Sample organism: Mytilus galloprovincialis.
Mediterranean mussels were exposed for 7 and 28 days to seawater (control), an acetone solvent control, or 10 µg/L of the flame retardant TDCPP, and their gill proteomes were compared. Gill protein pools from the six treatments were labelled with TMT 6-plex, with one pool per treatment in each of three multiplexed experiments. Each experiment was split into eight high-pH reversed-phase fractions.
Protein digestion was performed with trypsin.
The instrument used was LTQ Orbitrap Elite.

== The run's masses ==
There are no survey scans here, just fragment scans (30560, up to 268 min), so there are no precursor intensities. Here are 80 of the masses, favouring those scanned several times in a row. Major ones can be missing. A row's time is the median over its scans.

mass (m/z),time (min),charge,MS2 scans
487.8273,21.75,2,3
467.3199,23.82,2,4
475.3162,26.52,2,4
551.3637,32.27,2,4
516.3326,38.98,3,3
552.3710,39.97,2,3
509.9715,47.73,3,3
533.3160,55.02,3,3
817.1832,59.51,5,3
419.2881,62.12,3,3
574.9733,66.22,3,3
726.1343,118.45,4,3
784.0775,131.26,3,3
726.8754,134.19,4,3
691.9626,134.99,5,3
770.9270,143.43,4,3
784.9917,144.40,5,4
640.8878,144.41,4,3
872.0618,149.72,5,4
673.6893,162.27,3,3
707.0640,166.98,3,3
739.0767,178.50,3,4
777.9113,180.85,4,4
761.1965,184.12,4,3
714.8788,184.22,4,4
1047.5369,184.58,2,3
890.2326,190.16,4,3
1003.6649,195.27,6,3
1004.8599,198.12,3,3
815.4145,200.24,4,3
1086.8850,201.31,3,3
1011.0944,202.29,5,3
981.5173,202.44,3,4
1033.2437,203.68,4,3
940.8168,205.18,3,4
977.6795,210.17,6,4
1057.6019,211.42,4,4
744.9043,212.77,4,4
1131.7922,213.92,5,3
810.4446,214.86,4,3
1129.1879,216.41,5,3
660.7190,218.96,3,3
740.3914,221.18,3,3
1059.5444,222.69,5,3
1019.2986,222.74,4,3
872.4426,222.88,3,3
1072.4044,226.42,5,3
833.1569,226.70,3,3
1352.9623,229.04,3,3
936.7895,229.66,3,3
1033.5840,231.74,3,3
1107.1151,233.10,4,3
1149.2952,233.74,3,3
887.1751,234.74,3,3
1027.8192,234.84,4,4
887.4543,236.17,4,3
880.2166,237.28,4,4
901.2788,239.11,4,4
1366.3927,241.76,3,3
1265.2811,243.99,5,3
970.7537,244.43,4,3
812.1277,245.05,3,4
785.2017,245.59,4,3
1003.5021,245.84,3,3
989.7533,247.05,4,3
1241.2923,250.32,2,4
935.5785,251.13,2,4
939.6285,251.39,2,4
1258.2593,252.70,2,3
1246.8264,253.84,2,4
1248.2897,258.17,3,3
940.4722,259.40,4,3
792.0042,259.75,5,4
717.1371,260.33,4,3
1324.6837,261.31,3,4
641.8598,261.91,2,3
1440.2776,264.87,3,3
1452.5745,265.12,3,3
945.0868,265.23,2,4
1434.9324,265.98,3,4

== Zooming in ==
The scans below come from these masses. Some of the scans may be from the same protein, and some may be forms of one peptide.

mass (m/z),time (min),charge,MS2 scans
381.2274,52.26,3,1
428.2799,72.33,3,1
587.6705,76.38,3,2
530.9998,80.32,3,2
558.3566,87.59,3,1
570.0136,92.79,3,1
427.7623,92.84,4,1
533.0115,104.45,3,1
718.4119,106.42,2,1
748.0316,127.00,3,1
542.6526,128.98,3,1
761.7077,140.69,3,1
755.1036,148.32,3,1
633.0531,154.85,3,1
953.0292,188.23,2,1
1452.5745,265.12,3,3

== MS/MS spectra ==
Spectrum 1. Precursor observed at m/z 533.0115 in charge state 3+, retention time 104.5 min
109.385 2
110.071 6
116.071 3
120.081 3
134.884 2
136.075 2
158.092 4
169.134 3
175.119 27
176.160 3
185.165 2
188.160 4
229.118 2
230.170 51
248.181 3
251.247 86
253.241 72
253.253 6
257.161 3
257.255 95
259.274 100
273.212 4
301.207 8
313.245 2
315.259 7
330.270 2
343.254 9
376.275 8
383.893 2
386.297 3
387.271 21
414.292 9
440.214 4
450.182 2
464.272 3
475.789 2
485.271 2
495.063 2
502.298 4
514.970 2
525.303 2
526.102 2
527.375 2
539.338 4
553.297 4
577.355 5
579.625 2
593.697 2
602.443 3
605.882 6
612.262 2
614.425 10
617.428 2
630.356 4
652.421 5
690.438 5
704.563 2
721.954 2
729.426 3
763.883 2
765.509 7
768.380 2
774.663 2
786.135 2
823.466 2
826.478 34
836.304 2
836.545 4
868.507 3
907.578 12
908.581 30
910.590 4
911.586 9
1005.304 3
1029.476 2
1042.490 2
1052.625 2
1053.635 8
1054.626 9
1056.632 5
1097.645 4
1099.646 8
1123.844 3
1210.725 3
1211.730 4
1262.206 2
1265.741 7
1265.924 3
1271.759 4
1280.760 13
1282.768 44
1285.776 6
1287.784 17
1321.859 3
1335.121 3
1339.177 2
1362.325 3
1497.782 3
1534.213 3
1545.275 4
Ranking:
#1 [TMT6plex]-LAK[TMT6plex]PVQDLVR (prob. 90%)
From: Poly [ADP-ribose] polymerase (MGAL_10B060864, A0A8B6H758)
Fragment ions: 158.092 [y1-NH3]; 175.119 [y1]; 230.170 [tag ion]; 257.161 [y2-NH3]; 315.259 [a1]; 343.254 [b1]; 386.297 [a2]; 387.271 [y3]; 414.292 [b2]; 485.271 [y4-NH3]; 502.298 [y4]; 605.882 [b7++]; 630.356 [y5]; 729.426 [y6]; 826.478 [y7]

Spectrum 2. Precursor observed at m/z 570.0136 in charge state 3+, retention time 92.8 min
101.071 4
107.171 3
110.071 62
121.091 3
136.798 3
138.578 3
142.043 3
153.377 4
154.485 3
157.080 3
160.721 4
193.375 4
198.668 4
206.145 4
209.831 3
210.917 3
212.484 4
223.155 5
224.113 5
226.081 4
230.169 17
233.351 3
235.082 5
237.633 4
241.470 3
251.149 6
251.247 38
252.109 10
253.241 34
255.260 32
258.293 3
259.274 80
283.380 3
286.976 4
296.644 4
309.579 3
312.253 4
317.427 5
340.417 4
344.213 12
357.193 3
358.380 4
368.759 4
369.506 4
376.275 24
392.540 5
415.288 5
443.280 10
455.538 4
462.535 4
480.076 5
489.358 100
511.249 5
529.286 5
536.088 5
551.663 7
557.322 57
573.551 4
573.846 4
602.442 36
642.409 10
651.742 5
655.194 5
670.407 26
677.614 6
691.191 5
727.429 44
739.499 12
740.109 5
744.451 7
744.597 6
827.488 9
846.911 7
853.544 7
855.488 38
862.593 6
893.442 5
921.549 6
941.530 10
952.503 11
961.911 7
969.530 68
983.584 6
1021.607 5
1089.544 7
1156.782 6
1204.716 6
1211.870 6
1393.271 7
Ranking:
#1 [TMT6plex]-NVNLGQNHILK[TMT6plex] (prob. 99%)
From: Putative C1q domain containing protein MgC1q11 (MgC1q11, F0V448)
Fragment ions: 101.071 [immonium Q]; 110.071 [immonium H]; 223.155 [internal HI-CO]; 224.113 [internal NH-CO]; 230.169 [tag ion]; 251.149 [internal HI]; 252.109 [internal NH]; 344.213 [b1]; 376.275 [y1]; 415.288 [a2]; 443.280 [b2]; 489.358 [y2]; 557.322 [b3]; 602.442 [y3]; 642.409 [a4]; 670.407 [b4]; 727.429 [b5]; 739.499 [y4]; 827.488 [a6]; 853.544 [y5]; 855.488 [b6]; 941.530 [a7]; 952.503 [b7-NH3]; 969.530 [b7]

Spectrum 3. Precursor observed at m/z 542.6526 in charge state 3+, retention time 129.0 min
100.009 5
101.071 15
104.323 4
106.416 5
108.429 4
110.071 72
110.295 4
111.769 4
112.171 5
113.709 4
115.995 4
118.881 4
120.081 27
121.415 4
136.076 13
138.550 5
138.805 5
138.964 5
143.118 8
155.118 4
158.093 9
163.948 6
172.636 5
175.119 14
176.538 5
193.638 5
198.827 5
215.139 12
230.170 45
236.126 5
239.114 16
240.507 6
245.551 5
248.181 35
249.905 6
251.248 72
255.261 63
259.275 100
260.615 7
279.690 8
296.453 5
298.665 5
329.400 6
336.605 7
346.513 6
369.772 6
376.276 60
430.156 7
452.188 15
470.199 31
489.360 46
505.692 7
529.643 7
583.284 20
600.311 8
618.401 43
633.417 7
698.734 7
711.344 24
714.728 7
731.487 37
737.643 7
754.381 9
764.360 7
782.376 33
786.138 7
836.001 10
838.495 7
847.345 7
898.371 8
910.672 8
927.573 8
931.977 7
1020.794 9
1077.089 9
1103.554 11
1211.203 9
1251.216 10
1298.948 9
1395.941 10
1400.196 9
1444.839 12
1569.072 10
Ranking:
#1 HTSGSLQAILELK[TMT6plex] (prob. 99%)
From: Putative C1q domain containing protein MgC1q11 (MgC1q11, F0V448)
Fragment ions: 101.071 [immonium Q]; 110.071 [immonium H]; 230.170 [tag ion]; 239.114 [b2]; 376.276 [y1]; 452.188 [b5-H2O]; 470.199 [b5]; 489.360 [y2]; 583.284 [b6]; 618.401 [y3]; 711.344 [b7]; 731.487 [y4]; 754.381 [a8]; 782.376 [b8]

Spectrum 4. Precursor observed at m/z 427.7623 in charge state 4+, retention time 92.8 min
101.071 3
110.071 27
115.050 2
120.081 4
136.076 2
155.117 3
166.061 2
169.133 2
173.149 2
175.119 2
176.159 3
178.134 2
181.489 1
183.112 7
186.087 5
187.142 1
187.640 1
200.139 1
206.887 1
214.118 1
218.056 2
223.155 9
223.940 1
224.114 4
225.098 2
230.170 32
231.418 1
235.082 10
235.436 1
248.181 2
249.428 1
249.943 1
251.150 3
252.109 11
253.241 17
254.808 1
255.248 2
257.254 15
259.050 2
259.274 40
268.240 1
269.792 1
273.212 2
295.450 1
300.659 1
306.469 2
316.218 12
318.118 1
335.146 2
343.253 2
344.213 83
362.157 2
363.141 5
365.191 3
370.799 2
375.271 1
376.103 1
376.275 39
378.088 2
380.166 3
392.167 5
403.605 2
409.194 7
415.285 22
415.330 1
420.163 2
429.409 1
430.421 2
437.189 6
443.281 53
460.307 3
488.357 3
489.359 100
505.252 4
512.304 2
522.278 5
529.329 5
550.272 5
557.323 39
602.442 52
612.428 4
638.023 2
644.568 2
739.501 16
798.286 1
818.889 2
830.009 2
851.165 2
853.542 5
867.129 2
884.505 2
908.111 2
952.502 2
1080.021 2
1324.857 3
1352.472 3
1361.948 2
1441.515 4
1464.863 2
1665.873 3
Same neutral mass as scan 2, in a different charge state and at about the same time. Shared peaks include scan 2's b1, b2, b3, y1, y2, y3, y4 and y5.
Ranking:
#1 [TMT6plex]-NVNLGQNHILK[TMT6plex] (prob. 99%)
From: Putative C1q domain containing protein MgC1q11 (MgC1q11, F0V448)
Fragment ions: 101.071 [immonium Q]; 110.071 [immonium H]; 186.087 [internal GQ]; 214.118 [internal VN]; 223.155 [internal HI-CO]; 224.114 [internal NH-CO]; 230.170 [tag ion]; 251.150 [internal HI]; 252.109 [internal NH]; 316.218 [a1]; 344.213 [b1]; 365.191 [internal NHI]; 376.275 [y1]; 380.166 [internal QNH]; 415.285 [a2]; 437.189 [internal GQNH]; 443.281 [b2]; 489.359 [y2]; 529.329 [a3]; 557.323 [b3]; 602.442 [y3]; 739.501 [y4]; 853.542 [y5]; 952.502 [b7-NH3]

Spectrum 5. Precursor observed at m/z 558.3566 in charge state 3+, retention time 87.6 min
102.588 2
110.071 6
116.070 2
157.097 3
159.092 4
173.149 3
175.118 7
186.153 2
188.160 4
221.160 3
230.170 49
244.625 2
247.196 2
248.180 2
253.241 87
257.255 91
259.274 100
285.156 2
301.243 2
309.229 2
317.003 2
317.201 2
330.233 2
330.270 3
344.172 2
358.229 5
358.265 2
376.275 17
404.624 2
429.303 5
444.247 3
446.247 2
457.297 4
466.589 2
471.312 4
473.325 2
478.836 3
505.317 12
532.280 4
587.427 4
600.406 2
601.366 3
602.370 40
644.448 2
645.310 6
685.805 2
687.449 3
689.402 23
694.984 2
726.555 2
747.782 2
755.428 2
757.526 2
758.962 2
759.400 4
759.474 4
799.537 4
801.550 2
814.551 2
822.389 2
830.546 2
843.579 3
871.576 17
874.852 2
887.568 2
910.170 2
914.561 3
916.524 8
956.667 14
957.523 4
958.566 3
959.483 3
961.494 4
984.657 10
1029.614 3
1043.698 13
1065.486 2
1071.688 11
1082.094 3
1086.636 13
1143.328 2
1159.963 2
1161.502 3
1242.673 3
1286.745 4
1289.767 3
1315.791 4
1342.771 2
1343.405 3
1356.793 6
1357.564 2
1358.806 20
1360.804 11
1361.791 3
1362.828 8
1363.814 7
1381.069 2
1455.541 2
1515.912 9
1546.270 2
Ranking:
#1 [TMT6plex]-K[TMT6plex]GLGGLSPEK[TMT6plex] (prob. 99%)
From: Troponin I (MGAL_10B028656, A0A8B6HST1)
Fragment ions: 230.170 [tag ion]; 285.156 [internal GLGG]; 358.265 [y1-H2O]; 376.275 [y1]; 505.317 [y2]; 587.427 [b1]; 602.370 [y3]; 644.448 [b2]; 689.402 [y4]; 757.526 [b3]; 814.551 [b4]; 843.579 [a5]; 871.576 [b5]; 916.524 [y7]; 956.667 [a6]; 984.657 [b6]; 1029.614 [y8]; 1043.698 [a7]; 1071.688 [b7]; 1086.636 [y9]

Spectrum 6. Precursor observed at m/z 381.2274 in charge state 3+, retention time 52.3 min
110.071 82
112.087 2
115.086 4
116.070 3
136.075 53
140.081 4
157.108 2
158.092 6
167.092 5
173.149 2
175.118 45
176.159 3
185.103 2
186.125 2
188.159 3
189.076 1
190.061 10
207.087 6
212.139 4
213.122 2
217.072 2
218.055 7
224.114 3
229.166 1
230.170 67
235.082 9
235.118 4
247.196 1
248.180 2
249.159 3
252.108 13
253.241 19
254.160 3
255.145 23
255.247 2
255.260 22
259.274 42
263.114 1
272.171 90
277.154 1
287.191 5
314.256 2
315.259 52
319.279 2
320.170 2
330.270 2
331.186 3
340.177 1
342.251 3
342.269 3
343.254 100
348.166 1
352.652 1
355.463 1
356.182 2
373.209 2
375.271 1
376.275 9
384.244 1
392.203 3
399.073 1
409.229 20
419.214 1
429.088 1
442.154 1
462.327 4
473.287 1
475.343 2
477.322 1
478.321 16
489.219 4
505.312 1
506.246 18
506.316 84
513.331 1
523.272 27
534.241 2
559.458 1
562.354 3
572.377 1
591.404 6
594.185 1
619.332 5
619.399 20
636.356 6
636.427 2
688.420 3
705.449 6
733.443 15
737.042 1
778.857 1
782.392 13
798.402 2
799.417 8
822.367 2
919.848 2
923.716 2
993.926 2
Ranking:
#1 [TMT6plex]-IYINHPR (prob. 99%)
From: Putative C1q domain containing protein MgC1q11 (MgC1q11, F0V448)
Fragment ions: 110.071 [immonium H]; 112.087 [immonium R-NH3]; 136.075 [immonium Y]; 157.108 [y1-H2O]; 158.092 [y1-NH3]; 175.118 [y1]; 224.114 [internal NH-CO]; 230.170 [tag ion]; 235.118 [internal HP]; 249.159 [internal YI-CO]; 252.108 [internal NH]; 254.160 [y2-H2O]; 255.145 [y2-NH3]; 272.171 [y2]; 277.154 [internal YI]; 315.259 [a1]; 343.254 [b1]; 392.203 [y3-NH3]; 409.229 [y3]; 478.321 [a2]; 506.246 [y4-NH3]; 506.316 [b2]; 523.272 [y4]; 591.404 [a3]; 619.332 [y5-NH3]; 619.399 [b3]; 636.356 [y5]; 705.449 [a4]; 733.443 [b4]; 782.392 [y6-NH3]; 799.417 [y6]

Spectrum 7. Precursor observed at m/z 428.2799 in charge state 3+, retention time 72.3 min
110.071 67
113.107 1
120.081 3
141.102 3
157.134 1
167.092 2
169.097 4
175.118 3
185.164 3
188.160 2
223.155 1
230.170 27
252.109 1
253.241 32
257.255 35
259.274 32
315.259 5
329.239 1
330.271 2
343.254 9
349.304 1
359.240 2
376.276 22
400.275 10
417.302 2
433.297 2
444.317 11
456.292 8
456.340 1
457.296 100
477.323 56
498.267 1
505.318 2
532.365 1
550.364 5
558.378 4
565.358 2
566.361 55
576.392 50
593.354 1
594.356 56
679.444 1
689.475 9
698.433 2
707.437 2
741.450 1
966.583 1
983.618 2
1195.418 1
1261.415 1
Ranking:
#1 [TMT6plex]-LGGHIVTK[TMT6plex] (prob. 99%)
From: Poly [ADP-ribose] polymerase (MGAL_10B060864, A0A8B6H758)
Fragment ions: 110.071 [immonium H]; 230.170 [tag ion]; 252.109 [internal GGH]; 315.259 [a1]; 343.254 [b1]; 376.276 [y1]; 400.275 [b2]; 457.296 [b3]; 477.323 [y2]; 558.378 [y3-H2O]; 566.361 [a4]; 576.392 [y3]; 594.356 [b4]; 679.444 [a5]; 689.475 [y4]; 707.437 [b5]

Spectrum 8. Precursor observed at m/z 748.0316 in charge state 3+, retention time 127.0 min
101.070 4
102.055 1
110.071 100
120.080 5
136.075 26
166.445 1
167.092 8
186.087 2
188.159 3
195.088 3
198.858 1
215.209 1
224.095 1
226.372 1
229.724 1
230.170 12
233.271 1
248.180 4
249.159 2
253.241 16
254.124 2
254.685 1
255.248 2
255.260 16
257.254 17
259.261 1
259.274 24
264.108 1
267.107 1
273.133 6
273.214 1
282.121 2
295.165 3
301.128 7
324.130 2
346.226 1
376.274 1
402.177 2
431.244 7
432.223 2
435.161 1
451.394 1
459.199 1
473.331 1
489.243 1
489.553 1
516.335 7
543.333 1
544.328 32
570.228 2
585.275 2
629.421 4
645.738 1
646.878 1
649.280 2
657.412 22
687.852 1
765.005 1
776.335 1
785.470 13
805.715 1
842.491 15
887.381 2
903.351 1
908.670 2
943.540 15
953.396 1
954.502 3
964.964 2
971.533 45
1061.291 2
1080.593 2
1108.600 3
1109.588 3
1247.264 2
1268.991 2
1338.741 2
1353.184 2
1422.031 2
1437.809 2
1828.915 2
Ranking:
#1 [TMT6plex]-GSGLLQGEHYTM[Oxidation]FSGHYI (prob. 99%)
From: Putative C1q domain containing protein MgC1q11 (MgC1q11, F0V448)
Fragment ions: 101.070 [immonium Q]; 102.055 [immonium E]; 110.071 [immonium H]; 120.080 [immonium F]; 136.075 [immonium Y]; 167.092 [internal GH-CO]; 186.087 [internal QG]; 195.088 [internal GH]; 230.170 [tag ion]; 264.108 [internal SGH-H2O]; 267.107 [internal EH]; 273.133 [internal HY-CO]; 282.121 [internal SGH]; 295.165 [y2]; 301.128 [internal HY]; 324.130 [internal GEH]; 346.226 [a2]; 402.177 [internal HYT]; 431.244 [b3]; 432.223 [y3]; 489.243 [y4]; 516.335 [a4]; 544.328 [b4]; 629.421 [a5]; 657.412 [b5]; 785.470 [b6]; 842.491 [b7]; 943.540 [a8]; 954.502 [b8-NH3]; 971.533 [b8]; 1080.593 [a9]; 1108.600 [b9]

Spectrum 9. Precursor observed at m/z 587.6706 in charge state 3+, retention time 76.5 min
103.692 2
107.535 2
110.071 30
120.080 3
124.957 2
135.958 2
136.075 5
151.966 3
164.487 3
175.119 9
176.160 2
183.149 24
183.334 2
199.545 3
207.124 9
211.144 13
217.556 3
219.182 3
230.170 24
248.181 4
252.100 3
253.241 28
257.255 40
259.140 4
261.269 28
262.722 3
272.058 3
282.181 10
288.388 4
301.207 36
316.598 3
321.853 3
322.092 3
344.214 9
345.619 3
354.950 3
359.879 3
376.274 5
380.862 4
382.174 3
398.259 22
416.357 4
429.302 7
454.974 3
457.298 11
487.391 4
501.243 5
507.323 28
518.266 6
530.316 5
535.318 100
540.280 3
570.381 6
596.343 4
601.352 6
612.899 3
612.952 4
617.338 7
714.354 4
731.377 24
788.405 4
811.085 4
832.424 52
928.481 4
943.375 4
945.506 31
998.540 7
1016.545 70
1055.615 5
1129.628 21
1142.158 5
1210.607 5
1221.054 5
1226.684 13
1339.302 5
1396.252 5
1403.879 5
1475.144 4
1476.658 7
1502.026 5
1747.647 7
Ranking:
#1 [TMT6plex]-APHPLAITNVNQTR (prob. 99%)
From: VWFA domain-containing protein (MGAL_10B036222, A0A8B6BS30)
Fragment ions: 110.071 [immonium H]; 175.119 [y1]; 183.149 [internal PL-CO]; 211.144 [internal PL]; 230.170 [tag ion]; 259.140 [y2-NH3]; 282.181 [internal PLA]; 301.207 [b1]; 398.259 [b2]; 501.243 [y4-NH3]; 507.323 [a3]; 518.266 [y4]; 535.318 [b3]; 617.338 [y5]; 714.354 [y6-NH3]; 731.377 [y6]; 832.424 [y7]; 928.481 [y8-NH3]; 945.506 [y8]; 998.540 [y9-H2O]; 1016.545 [y9]; 1129.628 [y10]; 1226.684 [y11]

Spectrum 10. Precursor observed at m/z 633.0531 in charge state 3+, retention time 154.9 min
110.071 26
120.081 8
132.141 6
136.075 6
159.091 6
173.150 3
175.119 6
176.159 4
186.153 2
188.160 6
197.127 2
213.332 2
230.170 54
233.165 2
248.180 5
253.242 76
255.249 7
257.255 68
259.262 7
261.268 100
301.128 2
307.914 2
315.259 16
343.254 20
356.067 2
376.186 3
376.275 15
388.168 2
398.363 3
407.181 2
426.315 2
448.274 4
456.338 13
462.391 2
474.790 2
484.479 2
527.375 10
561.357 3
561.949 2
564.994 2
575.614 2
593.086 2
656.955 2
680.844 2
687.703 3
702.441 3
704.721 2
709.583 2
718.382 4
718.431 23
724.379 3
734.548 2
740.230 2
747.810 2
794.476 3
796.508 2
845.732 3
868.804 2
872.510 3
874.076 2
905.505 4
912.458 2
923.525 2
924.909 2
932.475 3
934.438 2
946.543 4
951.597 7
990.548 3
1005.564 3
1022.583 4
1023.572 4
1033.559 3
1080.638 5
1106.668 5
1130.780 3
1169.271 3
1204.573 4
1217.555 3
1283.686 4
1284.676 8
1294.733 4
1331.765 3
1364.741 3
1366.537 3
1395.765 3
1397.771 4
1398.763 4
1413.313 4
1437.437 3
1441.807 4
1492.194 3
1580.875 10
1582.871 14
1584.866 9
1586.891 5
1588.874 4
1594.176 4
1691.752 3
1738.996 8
Ranking:
#1 [TMT6plex]-IIFDVESMK[TMT6plex]K[TMT6plex] (prob. 99%)
From: Poly [ADP-ribose] polymerase (MGAL_10B060864, A0A8B6H758)
Fragment ions: 120.081 [immonium F]; 230.170 [tag ion]; 315.259 [a1]; 343.254 [b1]; 376.275 [y1]; 456.338 [b2]; 718.431 [b4]; 946.543 [b6]; 951.597 [y4]; 1033.559 [b7]; 1080.638 [y5]; 1294.733 [y7]; 1441.807 [y8]

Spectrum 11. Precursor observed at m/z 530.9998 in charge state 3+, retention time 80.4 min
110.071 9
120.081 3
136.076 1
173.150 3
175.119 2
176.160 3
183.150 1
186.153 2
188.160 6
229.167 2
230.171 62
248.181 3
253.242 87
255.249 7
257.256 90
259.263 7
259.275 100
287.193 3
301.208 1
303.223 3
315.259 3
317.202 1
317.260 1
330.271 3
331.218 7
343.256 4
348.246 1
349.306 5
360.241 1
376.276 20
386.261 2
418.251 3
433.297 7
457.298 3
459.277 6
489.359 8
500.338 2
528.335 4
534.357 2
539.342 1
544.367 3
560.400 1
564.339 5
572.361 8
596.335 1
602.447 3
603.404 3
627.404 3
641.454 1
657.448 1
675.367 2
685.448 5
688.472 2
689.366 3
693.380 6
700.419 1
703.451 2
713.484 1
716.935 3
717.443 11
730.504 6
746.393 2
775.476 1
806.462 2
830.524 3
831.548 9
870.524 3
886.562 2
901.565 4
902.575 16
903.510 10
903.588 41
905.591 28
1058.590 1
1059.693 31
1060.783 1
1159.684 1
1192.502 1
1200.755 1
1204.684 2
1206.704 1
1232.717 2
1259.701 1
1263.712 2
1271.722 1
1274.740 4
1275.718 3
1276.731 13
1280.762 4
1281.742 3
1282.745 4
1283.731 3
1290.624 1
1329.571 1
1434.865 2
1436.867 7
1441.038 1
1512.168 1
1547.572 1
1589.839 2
Ranking:
#1 [TMT6plex]-TK[TMT6plex]PLEGMK[TMT6plex] (prob. 90%)
From: Poly [ADP-ribose] polymerase (MGAL_10B060864, A0A8B6H758)
Fragment ions: 230.171 [tag ion]; 303.223 [a1]; 331.218 [b1]; 376.276 [y1]; 564.339 [y3]; 675.367 [y4-H2O]; 688.472 [b2]; 693.380 [y4]; 806.462 [y5]; 903.510 [y6]

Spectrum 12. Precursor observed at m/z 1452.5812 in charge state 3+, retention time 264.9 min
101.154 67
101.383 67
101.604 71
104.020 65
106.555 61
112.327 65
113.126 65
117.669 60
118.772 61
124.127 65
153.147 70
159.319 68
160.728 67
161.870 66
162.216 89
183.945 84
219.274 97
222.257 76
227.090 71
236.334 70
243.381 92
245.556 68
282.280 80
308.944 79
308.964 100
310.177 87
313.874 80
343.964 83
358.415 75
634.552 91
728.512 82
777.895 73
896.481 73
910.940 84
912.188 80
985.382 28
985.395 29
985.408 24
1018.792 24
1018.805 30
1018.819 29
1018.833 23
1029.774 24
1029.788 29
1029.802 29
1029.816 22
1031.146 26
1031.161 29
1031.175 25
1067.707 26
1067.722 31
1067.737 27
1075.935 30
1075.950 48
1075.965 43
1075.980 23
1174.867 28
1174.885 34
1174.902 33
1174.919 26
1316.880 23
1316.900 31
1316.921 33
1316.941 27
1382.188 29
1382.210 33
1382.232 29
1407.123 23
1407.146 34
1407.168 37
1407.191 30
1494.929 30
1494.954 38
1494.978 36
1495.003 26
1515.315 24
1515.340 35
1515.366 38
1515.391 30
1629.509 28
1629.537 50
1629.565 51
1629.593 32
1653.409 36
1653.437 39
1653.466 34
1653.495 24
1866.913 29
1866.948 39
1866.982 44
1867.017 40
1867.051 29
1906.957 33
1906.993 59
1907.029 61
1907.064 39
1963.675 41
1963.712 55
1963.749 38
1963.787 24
Ranking: none found

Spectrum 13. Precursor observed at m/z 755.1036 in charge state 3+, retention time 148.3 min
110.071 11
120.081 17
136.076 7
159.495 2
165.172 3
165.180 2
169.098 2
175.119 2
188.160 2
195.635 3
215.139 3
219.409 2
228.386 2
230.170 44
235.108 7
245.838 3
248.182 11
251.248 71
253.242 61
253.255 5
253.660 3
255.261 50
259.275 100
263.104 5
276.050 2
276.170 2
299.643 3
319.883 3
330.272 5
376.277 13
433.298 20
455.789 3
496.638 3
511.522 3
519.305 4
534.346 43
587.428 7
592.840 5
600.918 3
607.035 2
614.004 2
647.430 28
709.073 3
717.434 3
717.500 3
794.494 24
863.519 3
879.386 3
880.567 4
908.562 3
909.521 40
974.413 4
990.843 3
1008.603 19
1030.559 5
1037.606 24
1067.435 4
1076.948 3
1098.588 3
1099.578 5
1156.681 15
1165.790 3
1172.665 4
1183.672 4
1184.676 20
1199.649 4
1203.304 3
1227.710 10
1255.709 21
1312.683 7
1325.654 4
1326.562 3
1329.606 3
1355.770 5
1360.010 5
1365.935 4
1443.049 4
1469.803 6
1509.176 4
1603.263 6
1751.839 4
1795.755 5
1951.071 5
Ranking:
#1 [TMT6plex]-K[TMT6plex]GTYEFAVN[Deamidated]FITGK[TMT6plex] (prob. 99%)
From: Putative C1q domain containing protein MgC1q11 (MgC1q11, F0V448)
Fragment ions: 120.081 [immonium F]; 136.076 [immonium Y]; 230.170 [tag ion]; 376.277 [y1]; 433.298 [y2]; 519.305 [b5++]; 534.346 [y3]; 587.428 [b1]; 592.840 [b6++]; 647.430 [y4]; 717.500 [a3]; 794.494 [y5]; 880.567 [a4]; 908.562 [b4]; 909.521 [y6]; 1008.603 [y7]; 1037.606 [b5]; 1156.681 [a6]; 1184.676 [b6]; 1227.710 [a7]; 1255.709 [b7]; 1469.803 [b9]

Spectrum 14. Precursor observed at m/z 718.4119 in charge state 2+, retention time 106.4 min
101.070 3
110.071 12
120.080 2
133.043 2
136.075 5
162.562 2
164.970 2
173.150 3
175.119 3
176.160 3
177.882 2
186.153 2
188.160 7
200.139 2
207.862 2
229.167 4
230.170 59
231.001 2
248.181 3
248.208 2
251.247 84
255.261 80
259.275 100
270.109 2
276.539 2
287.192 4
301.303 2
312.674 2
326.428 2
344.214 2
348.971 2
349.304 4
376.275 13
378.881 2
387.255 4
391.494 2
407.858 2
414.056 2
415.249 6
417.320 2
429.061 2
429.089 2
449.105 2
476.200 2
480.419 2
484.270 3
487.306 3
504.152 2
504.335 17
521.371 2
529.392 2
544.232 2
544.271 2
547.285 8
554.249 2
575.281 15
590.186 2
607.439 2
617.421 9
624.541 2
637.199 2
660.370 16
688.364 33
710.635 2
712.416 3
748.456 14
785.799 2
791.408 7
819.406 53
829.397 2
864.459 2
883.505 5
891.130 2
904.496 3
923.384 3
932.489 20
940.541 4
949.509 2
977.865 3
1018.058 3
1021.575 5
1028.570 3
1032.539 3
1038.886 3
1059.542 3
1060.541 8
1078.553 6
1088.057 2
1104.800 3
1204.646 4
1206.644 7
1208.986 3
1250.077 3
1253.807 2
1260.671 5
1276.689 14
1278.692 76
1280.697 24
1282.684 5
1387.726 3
Ranking:
#1 [TMT6plex]-GGAC[Carbamidomethyl]LMIQK[TMT6plex] (prob. 99%)
From: Poly [ADP-ribose] polymerase (MGAL_10B060864, A0A8B6H758)
Fragment ions: 101.070 [immonium Q]; 133.043 [immonium C(cam)]; 230.170 [tag ion]; 287.192 [b1]; 344.214 [b2]; 376.275 [y1]; 387.255 [a3]; 415.249 [b3]; 476.200 [internal AC[Carbamidomethyl]LM]; 487.306 [y2-NH3]; 504.335 [y2]; 547.285 [a4]; 575.281 [b4]; 617.421 [y3]; 660.370 [a5]; 688.364 [b5]; 748.456 [y4]; 791.408 [a6]; 819.406 [b6]; 904.496 [a7]; 932.489 [b7]; 1021.575 [y6]; 1060.541 [b8]

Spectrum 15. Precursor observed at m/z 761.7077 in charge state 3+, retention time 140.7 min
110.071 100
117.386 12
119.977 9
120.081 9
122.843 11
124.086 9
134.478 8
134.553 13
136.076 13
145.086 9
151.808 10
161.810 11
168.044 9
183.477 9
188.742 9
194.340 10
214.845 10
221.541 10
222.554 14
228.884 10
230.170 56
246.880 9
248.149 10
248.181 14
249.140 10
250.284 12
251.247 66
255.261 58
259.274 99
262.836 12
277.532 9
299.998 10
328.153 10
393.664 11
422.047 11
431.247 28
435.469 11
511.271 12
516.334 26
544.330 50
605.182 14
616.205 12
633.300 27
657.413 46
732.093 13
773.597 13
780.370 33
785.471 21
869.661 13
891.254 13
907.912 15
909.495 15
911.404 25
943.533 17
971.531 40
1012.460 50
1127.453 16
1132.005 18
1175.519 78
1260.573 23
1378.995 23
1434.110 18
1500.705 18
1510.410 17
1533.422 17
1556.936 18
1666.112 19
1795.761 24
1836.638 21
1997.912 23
Relative to scan 8, this peptide measures about 41.03 Da heavier. Recurring here: scan 8's b3, b4, b5, b6 and b8.
Ranking:
#1 [TMT6plex]-GSGLLQGEHYTMFSGH[Carbamidomethyl]YI (prob. 70%)
From: Putative C1q domain containing protein MgC1q11 (MgC1q11, F0V448), if the peptide is right
Fragment ions: 110.071 [immonium H]; 120.081 [immonium F]; 136.076 [immonium Y]; 230.170 [tag ion]; 431.247 [b3]; 516.334 [a4]; 544.330 [b4]; 633.300 [y5]; 657.413 [b5]; 780.370 [y6]; 785.471 [b6]; 911.404 [y7]; 971.531 [b8]; 1012.460 [y8]; 1175.519 [y9]

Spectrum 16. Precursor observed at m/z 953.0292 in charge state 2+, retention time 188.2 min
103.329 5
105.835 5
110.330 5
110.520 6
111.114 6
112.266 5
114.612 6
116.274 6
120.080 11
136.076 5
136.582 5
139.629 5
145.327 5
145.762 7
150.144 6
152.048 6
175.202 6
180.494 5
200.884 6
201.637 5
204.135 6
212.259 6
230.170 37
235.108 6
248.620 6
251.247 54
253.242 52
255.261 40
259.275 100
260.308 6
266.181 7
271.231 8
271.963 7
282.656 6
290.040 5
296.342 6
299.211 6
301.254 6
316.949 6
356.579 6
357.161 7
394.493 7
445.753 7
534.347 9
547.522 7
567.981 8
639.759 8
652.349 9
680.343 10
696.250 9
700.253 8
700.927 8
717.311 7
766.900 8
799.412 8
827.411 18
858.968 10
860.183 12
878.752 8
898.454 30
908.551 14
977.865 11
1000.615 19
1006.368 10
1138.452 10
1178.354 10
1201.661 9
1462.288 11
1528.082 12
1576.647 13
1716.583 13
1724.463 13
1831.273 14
Ranking:
#1 [TMT6plex]-GTYEFAVNFITGK[TMT6plex] (prob. 90%)
From: Putative C1q domain containing protein MgC1q11 (MgC1q11, F0V448)
Fragment ions: 120.080 [immonium F]; 136.076 [immonium Y]; 230.170 [tag ion]; 534.347 [y3]; 652.349 [a4]; 680.343 [b4]; 827.411 [b5]; 898.454 [b6]; 908.551 [y6]

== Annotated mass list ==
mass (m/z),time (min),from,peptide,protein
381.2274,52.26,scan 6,[TMT6plex]-IYINHPR,MgC1q11
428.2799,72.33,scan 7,[TMT6plex]-LGGHIVTK[TMT6plex],Poly [ADP-ribose] polymerase (A0A8B6H758)
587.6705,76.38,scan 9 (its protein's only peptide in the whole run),[TMT6plex]-APHPLAITNVNQTR,VWFA domain-containing protein (A0A8B6BS30) (rests on one peptide)
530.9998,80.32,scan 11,[TMT6plex]-TK[TMT6plex]PLEGMK[TMT6plex],Poly [ADP-ribose] polymerase (A0A8B6H758)
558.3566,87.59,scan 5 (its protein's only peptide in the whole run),[TMT6plex]-K[TMT6plex]GLGGLSPEK[TMT6plex],Troponin I (A0A8B6HST1) (rests on one peptide)
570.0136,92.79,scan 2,[TMT6plex]-NVNLGQNHILK[TMT6plex],MgC1q11
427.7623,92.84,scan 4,[TMT6plex]-NVNLGQNHILK[TMT6plex],MgC1q11
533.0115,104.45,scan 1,[TMT6plex]-LAK[TMT6plex]PVQDLVR,Poly [ADP-ribose] polymerase (A0A8B6H758)
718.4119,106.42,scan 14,[TMT6plex]-GGAC[Carbamidomethyl]LMIQK[TMT6plex],Poly [ADP-ribose] polymerase (A0A8B6H758)
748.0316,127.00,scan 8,[TMT6plex]-GSGLLQGEHYTM[Oxidation]FSGHYI,MgC1q11
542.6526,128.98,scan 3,HTSGSLQAILELK[TMT6plex],MgC1q11
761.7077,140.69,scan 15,[TMT6plex]-GSGLLQGEHYTMFSGH[Carbamidomethyl]YI (uncertain),"MgC1q11, if the peptide is right"
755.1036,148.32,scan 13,[TMT6plex]-K[TMT6plex]GTYEFAVN[Deamidated]FITGK[TMT6plex],MgC1q11
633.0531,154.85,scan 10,[TMT6plex]-IIFDVESMK[TMT6plex]K[TMT6plex],Poly [ADP-ribose] polymerase (A0A8B6H758)
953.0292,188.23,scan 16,[TMT6plex]-GTYEFAVNFITGK[TMT6plex],MgC1q11
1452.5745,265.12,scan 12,unknown,-

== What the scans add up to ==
- Scans 1, 7, 10, 11 and 14: 5 peptides of Poly [ADP-ribose] polymerase (MGAL_10B060864, A0A8B6H758). These scans cover residues 370-377, 397-404, 448-456 and 642-661 of its 988 residues.
- Scans 2, 3, 4, 6, 8, 13 and 16: 6 peptides of Putative C1q domain containing protein MgC1q11 (MgC1q11, F0V448). These scans cover residues 65-75, 99-112, 138-150 and 155-179 of its 179 residues. Scan 15 may belong here too.